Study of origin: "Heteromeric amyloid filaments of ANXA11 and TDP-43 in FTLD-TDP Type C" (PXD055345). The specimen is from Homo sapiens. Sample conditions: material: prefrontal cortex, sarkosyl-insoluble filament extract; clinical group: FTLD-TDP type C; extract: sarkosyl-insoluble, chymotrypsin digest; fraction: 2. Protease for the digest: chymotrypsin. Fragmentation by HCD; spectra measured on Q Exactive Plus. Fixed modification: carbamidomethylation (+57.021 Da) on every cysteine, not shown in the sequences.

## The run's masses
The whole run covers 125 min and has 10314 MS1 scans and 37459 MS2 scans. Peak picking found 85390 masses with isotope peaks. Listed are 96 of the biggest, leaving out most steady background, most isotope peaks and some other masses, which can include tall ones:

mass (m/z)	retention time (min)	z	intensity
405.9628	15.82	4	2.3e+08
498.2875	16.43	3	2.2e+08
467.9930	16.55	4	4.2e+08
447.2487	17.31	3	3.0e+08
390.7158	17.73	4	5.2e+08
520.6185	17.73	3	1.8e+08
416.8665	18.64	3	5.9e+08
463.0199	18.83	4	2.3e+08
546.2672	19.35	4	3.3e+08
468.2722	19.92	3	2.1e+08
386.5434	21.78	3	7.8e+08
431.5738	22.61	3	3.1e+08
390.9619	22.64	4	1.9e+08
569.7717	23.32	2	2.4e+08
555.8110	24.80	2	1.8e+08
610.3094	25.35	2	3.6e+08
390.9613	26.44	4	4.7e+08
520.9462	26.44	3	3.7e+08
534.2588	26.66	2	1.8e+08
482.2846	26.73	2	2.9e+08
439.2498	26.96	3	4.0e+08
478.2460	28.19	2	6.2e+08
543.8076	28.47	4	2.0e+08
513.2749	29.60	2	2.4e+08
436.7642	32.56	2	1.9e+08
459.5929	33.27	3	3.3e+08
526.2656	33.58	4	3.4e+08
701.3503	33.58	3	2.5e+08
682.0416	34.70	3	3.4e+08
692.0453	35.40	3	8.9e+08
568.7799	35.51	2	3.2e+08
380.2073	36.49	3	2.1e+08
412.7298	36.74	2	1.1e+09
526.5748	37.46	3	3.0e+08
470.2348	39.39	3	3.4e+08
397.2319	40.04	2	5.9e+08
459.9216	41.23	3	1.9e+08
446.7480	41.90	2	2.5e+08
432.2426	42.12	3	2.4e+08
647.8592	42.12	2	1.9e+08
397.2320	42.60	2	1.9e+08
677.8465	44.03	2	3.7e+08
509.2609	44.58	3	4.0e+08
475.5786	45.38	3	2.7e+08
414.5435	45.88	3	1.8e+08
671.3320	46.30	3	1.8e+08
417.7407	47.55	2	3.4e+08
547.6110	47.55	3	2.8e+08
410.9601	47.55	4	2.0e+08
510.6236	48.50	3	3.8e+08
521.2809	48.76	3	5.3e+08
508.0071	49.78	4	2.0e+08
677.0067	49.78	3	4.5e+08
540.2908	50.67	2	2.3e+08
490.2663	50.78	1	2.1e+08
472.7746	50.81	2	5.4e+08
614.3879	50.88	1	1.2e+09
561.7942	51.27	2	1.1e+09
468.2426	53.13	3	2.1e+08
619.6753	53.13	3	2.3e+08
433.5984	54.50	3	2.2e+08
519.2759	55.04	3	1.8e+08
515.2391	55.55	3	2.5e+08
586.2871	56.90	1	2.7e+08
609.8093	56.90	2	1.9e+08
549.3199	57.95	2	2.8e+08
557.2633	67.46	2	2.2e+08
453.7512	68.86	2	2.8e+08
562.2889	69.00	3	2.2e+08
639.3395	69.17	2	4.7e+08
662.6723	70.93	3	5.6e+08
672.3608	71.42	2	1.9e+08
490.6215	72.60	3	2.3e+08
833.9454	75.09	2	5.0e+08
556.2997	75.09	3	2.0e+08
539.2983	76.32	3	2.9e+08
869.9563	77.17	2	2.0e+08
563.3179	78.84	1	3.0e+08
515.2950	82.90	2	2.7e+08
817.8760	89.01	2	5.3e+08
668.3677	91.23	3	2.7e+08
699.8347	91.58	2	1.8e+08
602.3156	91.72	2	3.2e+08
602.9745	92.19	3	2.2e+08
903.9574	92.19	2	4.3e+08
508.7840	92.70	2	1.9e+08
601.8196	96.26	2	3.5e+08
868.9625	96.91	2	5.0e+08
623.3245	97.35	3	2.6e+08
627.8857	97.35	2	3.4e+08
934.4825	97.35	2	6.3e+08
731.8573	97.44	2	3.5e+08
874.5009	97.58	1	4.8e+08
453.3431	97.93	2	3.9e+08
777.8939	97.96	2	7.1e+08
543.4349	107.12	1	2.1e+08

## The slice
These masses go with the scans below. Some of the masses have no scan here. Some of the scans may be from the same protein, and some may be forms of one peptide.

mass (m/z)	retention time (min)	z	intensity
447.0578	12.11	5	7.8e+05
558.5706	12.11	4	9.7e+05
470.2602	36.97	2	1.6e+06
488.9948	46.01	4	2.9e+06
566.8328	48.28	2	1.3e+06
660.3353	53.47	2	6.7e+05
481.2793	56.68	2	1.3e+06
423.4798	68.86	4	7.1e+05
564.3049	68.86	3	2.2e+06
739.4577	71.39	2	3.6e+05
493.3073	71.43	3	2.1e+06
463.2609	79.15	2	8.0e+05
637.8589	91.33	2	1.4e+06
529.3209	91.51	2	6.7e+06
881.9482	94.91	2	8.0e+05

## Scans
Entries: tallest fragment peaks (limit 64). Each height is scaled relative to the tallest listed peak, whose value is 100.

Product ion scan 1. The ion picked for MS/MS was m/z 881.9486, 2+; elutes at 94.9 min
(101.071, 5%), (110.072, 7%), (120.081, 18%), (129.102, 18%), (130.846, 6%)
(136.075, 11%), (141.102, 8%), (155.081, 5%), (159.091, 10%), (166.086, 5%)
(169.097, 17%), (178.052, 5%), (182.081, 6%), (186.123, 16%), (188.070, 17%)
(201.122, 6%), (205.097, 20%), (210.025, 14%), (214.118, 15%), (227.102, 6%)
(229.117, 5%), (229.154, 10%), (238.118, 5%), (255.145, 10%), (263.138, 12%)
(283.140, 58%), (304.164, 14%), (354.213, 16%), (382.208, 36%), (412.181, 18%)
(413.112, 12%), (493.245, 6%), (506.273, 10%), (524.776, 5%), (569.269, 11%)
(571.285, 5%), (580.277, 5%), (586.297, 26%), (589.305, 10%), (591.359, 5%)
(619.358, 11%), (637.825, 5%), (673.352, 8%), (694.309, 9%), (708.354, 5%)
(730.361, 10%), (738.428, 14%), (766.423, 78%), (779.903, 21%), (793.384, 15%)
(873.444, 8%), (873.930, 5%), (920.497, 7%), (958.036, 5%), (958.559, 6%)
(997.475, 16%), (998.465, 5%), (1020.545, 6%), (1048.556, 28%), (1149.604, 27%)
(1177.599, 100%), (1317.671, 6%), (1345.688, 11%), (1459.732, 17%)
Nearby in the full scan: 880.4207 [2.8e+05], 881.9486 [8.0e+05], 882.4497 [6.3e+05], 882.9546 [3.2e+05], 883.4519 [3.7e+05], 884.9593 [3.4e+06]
First choice: YSVRIFPGQEPANVW
Chance of being right: 0.99
Matched peaks: imm. Q 101.071; imm. F 120.081; imm. Y 136.075; internal PA-CO 141.102; internal PG 155.081; imm. W 159.091; internal PA 169.097; internal NV-CO 186.123; y1 205.097; internal NV 214.118; internal EP 227.102; internal PGQ 283.140; y2 304.164; internal PANV 382.208; internal PGQE 412.181; b4 506.273; b9++ 524.776; y5-NH3 569.269; y5 586.297; b10++ 589.305; a5 591.359; b5 619.358; b11++ 637.825; b12++ 673.352; b13++ 730.361; a6 738.428; b6 766.423; b14++ 779.903; precursor-NH3++ 873.444; b8 920.497; y9 997.475; b9 1048.556; a10 1149.604; b10 1177.599; b12 1345.688; b13 1459.732

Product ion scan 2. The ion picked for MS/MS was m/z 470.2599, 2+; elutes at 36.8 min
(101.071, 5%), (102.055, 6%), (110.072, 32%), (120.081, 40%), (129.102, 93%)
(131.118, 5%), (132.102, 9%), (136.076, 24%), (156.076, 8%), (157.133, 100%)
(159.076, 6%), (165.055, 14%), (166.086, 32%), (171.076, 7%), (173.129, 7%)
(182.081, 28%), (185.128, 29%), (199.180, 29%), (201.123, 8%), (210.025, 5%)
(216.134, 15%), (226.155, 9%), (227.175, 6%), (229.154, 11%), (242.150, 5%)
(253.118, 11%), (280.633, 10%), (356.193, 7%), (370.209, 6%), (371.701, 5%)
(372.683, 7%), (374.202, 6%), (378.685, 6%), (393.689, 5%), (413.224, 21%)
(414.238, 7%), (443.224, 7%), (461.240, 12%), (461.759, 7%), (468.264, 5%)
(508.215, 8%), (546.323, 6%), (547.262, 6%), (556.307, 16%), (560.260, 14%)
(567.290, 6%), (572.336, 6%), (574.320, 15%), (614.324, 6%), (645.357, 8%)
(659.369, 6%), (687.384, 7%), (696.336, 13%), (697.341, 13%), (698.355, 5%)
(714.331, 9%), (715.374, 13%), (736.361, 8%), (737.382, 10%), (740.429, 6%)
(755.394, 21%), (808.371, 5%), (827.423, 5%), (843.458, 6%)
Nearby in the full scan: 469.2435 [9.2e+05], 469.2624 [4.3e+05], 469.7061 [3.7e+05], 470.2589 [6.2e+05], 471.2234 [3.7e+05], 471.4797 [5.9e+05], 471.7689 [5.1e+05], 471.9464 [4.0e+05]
First choice: ALGTSKSIY
Chance of being right: 0.75
Matched peaks: imm. Y 136.076; a2 157.133; y1 182.081; b2 185.128; b3 242.150; internal GTSK 374.202; b7 645.357; y7-H2O 737.382; b8-H2O 740.429; y7 755.394

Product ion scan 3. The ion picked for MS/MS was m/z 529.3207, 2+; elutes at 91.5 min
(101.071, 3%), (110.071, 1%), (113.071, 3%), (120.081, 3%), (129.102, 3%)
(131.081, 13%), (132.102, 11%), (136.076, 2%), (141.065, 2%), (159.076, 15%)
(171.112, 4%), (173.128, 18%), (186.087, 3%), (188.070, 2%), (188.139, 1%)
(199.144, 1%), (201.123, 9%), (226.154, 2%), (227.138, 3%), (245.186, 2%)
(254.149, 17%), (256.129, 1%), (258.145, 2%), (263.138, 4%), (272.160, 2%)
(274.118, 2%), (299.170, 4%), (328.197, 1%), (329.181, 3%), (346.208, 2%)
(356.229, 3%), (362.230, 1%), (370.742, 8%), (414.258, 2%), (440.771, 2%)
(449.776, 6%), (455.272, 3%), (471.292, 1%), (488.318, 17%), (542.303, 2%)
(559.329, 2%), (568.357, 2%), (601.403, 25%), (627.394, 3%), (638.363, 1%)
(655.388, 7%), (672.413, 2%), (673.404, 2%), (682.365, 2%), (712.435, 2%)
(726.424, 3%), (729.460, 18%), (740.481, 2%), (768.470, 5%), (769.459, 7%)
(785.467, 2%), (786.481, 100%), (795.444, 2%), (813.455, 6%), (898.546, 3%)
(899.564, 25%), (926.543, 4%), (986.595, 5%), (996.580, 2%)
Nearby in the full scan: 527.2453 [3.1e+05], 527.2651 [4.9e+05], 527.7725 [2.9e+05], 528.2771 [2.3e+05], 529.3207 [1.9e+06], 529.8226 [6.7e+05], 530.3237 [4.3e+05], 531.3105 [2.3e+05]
First choice: ASLGQIRSLL
Chance of being right: 0.99
Matched peaks: imm. Q 101.071; a2 131.081; y1 132.102; b2-H2O 141.065; b2 159.076; internal LG 171.112; internal SL-CO 173.128; internal GQ 186.087; internal SL 201.123; y2 245.186; b3-H2O 254.149; internal SLG 258.145; b3 272.160; internal LGQ 299.170; b4 329.181; y6-H2O++ 356.229; internal GQIR 455.272; y4-NH3 471.292; y4 488.318; y5 601.403; y6-NH3 712.435; b7 726.424; y6 729.460; y7-H2O 768.470; y7-NH3 769.459; y7 786.481; b8-H2O 795.444; b8 813.455; a9 898.546; y8 899.564; b9 926.543; y9 986.595

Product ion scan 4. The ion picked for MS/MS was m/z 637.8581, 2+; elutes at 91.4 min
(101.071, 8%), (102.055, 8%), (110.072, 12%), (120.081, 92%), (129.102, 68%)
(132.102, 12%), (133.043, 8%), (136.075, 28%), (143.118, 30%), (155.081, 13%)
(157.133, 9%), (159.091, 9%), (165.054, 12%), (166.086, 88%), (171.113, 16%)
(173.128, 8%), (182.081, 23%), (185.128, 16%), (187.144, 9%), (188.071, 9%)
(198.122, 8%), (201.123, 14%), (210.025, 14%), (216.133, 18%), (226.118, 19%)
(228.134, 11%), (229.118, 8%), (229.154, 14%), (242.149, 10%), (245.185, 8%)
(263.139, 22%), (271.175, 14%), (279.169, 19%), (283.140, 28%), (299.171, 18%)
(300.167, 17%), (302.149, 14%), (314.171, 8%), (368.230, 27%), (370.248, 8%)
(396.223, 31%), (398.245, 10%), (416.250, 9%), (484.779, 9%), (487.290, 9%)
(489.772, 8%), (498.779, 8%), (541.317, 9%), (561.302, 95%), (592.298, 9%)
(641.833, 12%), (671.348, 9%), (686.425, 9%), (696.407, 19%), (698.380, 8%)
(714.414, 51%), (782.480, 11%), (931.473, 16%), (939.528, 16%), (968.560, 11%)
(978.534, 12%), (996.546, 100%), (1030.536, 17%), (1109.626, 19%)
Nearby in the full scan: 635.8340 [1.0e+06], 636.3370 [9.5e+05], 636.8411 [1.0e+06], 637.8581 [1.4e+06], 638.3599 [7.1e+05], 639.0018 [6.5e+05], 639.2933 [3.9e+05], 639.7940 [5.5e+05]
First choice: SKTVAGGLPGAGLF
Chance of being right: 0.99
Matched peaks: imm. F 120.081; internal VA-CO 143.118; internal PG 155.081; y1 166.086; internal VA 171.113; internal TV-CO 173.128; b2-H2O 198.122; internal TV 201.123; b2 216.133; internal PGA 226.118; internal VAG 228.134; internal AGL 242.149; y2 279.169; internal PGAG 283.140; b3-H2O 299.171; internal PGAGL 396.223; b4-H2O 398.245; b4 416.250; b5 487.290; b12-H2O++ 489.772; b12++ 498.779; y6 561.302; b8-H2O 696.407; b8 714.414; b11 939.528; b12-H2O 978.534; b12 996.546; b13 1109.626

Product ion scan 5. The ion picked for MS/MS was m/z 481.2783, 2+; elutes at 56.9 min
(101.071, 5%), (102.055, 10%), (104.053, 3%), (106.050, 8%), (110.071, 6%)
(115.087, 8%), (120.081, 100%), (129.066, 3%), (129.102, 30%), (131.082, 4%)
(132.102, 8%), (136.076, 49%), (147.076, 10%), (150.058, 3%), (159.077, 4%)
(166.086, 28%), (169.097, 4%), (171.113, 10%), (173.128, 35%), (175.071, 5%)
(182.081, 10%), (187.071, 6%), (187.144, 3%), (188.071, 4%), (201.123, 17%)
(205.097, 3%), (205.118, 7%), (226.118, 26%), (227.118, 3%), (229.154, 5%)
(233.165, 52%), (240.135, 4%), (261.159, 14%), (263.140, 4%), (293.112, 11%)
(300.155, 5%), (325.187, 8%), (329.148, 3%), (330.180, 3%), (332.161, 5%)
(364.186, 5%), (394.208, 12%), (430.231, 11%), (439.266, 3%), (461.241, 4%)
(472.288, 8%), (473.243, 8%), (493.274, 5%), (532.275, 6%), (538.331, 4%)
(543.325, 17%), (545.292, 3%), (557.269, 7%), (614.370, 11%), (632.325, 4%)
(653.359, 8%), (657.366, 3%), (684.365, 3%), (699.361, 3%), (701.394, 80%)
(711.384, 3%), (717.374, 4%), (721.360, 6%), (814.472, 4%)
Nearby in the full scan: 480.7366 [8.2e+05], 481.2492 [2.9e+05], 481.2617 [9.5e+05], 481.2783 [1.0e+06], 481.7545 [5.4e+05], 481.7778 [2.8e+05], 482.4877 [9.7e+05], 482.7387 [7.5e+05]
First choice: FLSAASRPL
Chance of being right: 0.99
Matched peaks: imm. F 120.081; internal SA-CO 131.082; y1 132.102; internal SA 159.077; internal LS-CO 173.128; internal LS 201.123; y2 229.154; a2 233.165; b2 261.159; b3-H2O 330.180; y4 472.288; y5 543.325; y7-NH3 684.365; y7 701.394; y8 814.472

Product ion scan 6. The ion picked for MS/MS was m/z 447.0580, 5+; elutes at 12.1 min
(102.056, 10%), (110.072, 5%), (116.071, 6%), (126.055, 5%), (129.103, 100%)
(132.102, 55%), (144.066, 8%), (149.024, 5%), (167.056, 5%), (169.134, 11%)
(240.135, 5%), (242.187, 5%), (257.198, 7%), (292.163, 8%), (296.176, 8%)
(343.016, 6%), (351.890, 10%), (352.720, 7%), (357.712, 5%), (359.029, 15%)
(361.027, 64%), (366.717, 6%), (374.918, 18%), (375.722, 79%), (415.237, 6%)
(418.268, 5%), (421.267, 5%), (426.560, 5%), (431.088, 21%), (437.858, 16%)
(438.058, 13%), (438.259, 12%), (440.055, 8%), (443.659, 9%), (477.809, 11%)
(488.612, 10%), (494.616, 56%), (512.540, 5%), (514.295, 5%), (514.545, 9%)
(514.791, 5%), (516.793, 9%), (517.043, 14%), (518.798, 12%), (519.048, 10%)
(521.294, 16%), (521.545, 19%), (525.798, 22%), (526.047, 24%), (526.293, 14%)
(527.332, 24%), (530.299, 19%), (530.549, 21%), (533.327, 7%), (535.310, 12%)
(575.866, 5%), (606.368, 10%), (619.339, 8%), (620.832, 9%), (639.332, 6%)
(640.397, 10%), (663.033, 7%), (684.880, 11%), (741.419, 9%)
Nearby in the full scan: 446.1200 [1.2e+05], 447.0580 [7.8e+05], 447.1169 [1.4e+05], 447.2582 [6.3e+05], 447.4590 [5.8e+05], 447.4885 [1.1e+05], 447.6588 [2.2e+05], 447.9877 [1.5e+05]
First choice: LKKKQAEKPVESDSKKSSTL
Chance of being right: 0.90
Matched peaks: imm. E 102.056; y1 132.102; b2 242.187; y7-H2O++ 366.717; y7++ 375.722; y12+++ 426.560; b8++ 477.809; b13+++ 494.616; y5 535.310; b10++ 575.866; y12++ 639.332; b11++ 640.397; b13++ 741.419

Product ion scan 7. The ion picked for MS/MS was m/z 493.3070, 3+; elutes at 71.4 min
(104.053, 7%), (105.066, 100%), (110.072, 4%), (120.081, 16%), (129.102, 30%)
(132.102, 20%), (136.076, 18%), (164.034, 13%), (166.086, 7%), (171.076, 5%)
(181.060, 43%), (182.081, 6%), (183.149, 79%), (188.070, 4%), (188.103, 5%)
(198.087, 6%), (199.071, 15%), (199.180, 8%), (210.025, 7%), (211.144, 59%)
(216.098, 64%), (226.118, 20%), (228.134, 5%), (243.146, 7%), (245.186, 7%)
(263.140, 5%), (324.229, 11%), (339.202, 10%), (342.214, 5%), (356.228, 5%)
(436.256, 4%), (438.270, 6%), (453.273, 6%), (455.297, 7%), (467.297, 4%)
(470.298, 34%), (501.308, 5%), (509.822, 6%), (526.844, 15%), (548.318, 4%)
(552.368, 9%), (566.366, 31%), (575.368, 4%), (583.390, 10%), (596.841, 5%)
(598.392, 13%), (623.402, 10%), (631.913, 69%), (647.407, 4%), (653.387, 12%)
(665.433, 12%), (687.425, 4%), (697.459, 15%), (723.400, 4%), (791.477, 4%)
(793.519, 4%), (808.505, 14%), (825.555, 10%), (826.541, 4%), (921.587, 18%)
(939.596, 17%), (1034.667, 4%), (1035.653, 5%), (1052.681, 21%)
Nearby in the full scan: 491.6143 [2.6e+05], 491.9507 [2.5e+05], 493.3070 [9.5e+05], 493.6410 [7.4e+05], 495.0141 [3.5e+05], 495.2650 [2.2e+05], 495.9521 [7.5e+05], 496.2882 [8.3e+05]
First choice: SQPIINKVKPQLL
Chance of being right: 0.99
Matched peaks: y1 132.102; a2 188.103; b2-H2O 198.087; b2-NH3 199.071; b2 216.098; y2 245.186; internal PII 324.229; internal QPI 339.202; internal NKV 342.214; internal INK 356.228; internal PIIN 438.270; y4-NH3 453.273; internal INKV 455.297; internal KPQL 467.297; y4 470.298; y9++ 526.844; internal PIINK 566.366; y10++ 583.390; y5 598.392; y11-NH3++ 623.402; y11++ 631.913; internal PIINKV 665.433; y12-NH3++ 687.425; y6 697.459; y7 825.555; y8 939.596; y9-NH3 1035.653; y9 1052.681

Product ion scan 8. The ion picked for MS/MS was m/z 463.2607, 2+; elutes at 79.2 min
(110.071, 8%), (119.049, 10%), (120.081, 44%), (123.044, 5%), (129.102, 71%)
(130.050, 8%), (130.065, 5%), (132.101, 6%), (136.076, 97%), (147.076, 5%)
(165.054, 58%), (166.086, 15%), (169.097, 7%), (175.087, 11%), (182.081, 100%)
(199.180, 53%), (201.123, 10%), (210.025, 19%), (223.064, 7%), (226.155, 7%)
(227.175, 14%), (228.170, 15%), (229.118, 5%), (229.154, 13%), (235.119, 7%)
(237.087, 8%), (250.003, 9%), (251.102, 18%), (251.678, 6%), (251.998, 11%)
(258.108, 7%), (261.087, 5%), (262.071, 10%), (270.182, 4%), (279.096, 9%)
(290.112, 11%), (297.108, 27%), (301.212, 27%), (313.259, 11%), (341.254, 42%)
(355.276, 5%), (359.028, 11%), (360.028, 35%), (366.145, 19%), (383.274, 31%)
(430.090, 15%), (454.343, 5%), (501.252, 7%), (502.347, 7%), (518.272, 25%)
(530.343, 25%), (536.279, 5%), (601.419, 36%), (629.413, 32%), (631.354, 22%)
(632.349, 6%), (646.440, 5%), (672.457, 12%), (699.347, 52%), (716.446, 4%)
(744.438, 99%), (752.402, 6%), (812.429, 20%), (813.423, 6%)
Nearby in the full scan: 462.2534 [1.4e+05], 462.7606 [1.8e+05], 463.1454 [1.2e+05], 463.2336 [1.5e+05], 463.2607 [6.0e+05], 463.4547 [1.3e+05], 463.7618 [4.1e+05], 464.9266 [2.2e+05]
First choice: LIRFVDY
Chance of being right: 0.99
Matched peaks: imm. F 120.081; imm. Y 136.076; y1 182.081; a2 199.180; b2 227.175; y2-H2O 279.096; y2 297.108; b3 383.274; a4 502.347; internal RFVD 518.272; b4 530.343; a5 601.419; b5 629.413; y5 699.347; a6 716.446; b6 744.438; y6 812.429

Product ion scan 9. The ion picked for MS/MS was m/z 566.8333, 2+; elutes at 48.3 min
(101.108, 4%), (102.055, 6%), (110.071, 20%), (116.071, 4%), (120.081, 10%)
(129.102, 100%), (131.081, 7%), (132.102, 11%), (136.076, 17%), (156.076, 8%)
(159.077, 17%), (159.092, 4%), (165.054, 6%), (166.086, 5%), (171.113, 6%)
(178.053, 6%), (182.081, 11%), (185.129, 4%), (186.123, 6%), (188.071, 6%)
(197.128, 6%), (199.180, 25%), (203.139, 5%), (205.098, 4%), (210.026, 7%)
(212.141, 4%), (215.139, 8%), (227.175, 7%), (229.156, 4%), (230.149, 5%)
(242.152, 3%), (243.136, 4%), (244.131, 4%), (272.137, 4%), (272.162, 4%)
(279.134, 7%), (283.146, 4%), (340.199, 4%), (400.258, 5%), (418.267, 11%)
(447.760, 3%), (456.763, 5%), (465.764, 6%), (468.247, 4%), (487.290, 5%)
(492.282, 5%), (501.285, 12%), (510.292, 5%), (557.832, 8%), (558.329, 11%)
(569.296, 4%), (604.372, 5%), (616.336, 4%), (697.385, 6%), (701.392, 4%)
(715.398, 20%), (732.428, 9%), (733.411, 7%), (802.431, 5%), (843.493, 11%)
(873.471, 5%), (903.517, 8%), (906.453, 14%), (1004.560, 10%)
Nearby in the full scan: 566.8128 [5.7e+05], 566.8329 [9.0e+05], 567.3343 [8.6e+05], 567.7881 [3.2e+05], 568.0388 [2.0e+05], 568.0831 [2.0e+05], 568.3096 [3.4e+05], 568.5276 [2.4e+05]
First choice: KTGLESVKSAL
Chance of being right: 0.99
Matched peaks: a1 101.108; imm. E 102.055; y1 132.102; y2-H2O 185.129; y2 203.139; b2-H2O 212.141; b2 230.149; y3-H2O 272.162; b4 400.258; y4 418.267; b9-H2O++ 456.763; b9++ 465.764; b10-H2O++ 492.282; b10++ 501.285; precursor-H2O++ 557.832; precursor-NH3++ 558.329; y6 604.372; b6 616.336; b7-H2O 697.385; b7 715.398; y7 733.411; b8 843.493; y9 903.517; y10 1004.560

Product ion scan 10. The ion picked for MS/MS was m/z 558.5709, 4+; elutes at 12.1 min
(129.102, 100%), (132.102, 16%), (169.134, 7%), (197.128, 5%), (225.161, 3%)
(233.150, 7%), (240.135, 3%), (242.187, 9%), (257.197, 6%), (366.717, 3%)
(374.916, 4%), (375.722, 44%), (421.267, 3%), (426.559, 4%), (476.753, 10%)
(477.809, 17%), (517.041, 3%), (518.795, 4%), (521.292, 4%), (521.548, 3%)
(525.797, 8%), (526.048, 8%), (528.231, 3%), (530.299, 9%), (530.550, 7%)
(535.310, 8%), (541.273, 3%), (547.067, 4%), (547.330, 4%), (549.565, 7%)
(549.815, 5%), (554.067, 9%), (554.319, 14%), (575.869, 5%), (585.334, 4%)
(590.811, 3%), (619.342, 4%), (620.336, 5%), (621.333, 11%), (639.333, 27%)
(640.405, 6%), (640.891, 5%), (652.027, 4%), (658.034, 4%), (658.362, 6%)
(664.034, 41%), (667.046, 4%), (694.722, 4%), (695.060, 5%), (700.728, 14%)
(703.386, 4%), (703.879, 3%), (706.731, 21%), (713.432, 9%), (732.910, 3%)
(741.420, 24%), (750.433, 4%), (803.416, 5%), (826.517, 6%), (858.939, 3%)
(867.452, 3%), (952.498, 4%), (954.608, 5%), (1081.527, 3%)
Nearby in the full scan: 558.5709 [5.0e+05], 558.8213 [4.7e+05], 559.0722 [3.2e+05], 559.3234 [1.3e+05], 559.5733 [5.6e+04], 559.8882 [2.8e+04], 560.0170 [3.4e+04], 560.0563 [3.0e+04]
The same neutral mass as scan 6, in a different charge state and at about the same time. Recurring here: scan 6's b8++, b10++, b13++, y1, y5, y7++, y12++ and y12+++.
First choice: LKKKQAEKPVESDSKKSSTL
Chance of being right: 0.99
Matched peaks: y1 132.102; internal PV-CO 169.134; internal PV 197.128; b2-NH3 225.161; y2 233.150; b2 242.187; internal KK 257.197; y7-H2O++ 366.717; y7++ 375.722; y12+++ 426.559; y9++ 476.753; b8++ 477.809; internal PVESD 528.231; y19++++ 530.299; y19++++ M+1 530.550; y5 535.310; y10++ 541.273; precursor-H2O++++ 554.067; precursor-NH3++++ 554.319; b10++ 575.869; y11++ 590.811; y17+++ 621.333; y12++ 639.333; y18+++ 664.034; b18+++ 667.046; b19+++ 700.728; y13++ 703.386; y19+++ 706.731; b13-NH3++ 732.910; b13++ 741.420; y7 750.433; y15++ 803.416; b7 826.517; y16-NH3++ 858.939; y16++ 867.452; y9 952.498; b8 954.608

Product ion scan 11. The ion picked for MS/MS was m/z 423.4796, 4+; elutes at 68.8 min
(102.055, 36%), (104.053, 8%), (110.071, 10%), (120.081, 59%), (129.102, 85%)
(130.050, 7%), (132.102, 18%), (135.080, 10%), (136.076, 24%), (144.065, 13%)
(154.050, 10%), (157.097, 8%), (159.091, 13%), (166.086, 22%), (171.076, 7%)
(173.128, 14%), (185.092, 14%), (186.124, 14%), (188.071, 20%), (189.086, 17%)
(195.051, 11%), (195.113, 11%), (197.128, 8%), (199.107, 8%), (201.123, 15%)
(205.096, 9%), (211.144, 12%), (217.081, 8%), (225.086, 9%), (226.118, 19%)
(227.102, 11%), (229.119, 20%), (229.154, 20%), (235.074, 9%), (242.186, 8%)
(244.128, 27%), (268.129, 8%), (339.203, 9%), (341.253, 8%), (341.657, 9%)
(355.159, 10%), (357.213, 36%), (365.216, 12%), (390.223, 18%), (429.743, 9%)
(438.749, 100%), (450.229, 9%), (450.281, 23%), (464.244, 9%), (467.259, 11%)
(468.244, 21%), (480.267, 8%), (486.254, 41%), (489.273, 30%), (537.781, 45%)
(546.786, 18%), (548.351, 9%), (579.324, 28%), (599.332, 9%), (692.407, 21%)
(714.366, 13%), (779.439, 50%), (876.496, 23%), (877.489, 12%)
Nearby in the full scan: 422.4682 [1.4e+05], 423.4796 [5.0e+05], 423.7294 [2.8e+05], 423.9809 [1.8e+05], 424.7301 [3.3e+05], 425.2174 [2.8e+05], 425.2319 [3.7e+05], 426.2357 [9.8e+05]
First choice: KDLELDTPSIEKRF
Chance of being right: 0.99
Matched peaks: imm. E 102.055; imm. F 120.081; internal PS-CO 157.097; y1 166.086; internal SI-CO 173.128; internal PS 185.092; internal DT-CO 189.086; internal TP 199.107; internal SI 201.123; internal DT 217.081; b2-H2O 226.118; b2-NH3 227.102; internal DL 229.119; b2 244.128; b3-H2O 339.203; b3 357.213; y6++ 390.223; y7-H2O++ 429.743; y7++ 438.749; y3 450.281; b4-H2O 468.244; y8-H2O++ 480.267; b4 486.254; y8++ 489.273; y9-H2O++ 537.781; y9++ 546.786; y4 579.324; y5 692.407; b6 714.366; y6 779.439; y7 876.496

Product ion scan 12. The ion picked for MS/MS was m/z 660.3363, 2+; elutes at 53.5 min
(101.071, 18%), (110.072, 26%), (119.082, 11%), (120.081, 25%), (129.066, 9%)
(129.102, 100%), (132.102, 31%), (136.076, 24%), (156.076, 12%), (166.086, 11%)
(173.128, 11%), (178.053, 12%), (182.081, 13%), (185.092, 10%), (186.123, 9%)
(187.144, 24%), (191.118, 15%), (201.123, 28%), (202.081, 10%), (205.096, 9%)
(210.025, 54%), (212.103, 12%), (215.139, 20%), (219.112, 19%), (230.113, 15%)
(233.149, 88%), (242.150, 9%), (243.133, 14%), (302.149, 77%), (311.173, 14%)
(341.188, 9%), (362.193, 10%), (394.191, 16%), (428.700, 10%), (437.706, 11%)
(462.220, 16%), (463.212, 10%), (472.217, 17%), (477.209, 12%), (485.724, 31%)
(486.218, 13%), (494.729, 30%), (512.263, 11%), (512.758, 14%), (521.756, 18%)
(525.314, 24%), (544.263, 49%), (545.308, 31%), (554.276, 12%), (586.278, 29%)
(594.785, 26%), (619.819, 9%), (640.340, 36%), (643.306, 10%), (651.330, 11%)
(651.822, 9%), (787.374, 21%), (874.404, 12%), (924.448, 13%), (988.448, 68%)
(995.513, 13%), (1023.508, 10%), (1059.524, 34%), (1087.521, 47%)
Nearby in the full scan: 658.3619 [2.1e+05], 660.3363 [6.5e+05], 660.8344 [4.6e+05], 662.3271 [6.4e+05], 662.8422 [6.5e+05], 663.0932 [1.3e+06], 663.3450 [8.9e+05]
First choice: SPRAIDM[Oxidation]SNVTL
Chance of being right: 0.99
Matched peaks: y1 132.102; internal VT-CO 173.128; b2 185.092; internal VT 201.123; internal SN 202.081; y2-H2O 215.139; y2 233.149; b7++ 394.191; b8-H2O++ 428.700; b8++ 437.706; b9-H2O++ 485.724; b9-NH3++ 486.218; b9++ 494.729; b5 525.314; b10++ 544.263; b11-NH3++ 586.278; b11++ 594.785; b6 640.340; precursor-H2O++ 651.330; precursor-NH3++ 651.822; b7 787.374; b8 874.404; b9-CH4SO 924.448; b9 988.448; a10 1059.524; b10 1087.521

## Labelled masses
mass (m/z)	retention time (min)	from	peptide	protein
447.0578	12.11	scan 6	LKKKQAEKPVESDSKKSSTL	RYR2
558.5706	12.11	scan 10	LKKKQAEKPVESDSKKSSTL	RYR2
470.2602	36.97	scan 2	ALGTSKSIY (uncertain)	RYR2, if the peptide is right
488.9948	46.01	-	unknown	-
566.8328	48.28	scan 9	KTGLESVKSAL	RYR2
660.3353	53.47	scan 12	SPRAIDM[Oxidation]SNVTL	RYR2
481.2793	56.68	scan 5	FLSAASRPL	RYR2
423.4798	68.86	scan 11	KDLELDTPSIEKRF	RYR2
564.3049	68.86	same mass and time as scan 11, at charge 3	KDLELDTPSIEKRF	RYR2
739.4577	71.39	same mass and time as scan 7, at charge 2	SQPIINKVKPQLL	RYR2
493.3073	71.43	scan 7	SQPIINKVKPQLL	RYR2
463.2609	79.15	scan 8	LIRFVDY	RYR2
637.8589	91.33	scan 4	SKTVAGGLPGAGLF	RYR2
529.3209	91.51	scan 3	ASLGQIRSLL	RYR2
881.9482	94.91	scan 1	YSVRIFPGQEPANVW	RYR2

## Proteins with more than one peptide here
- Scans 1, 3, 4, 5, 6, 7, 8, 9, 10, 11 and 12: 10 peptides of Ryanodine receptor 2 (RYR2, Q92736). These scans cover residues 1315-1328, 1428-1442, 2039-2058, 2121-2130, 2822-2833, 2908-2921, 2982-2990, 3047-3057, 3303-3315 and 3373-3379 of its 4967 residues. Scan 2 may belong here too.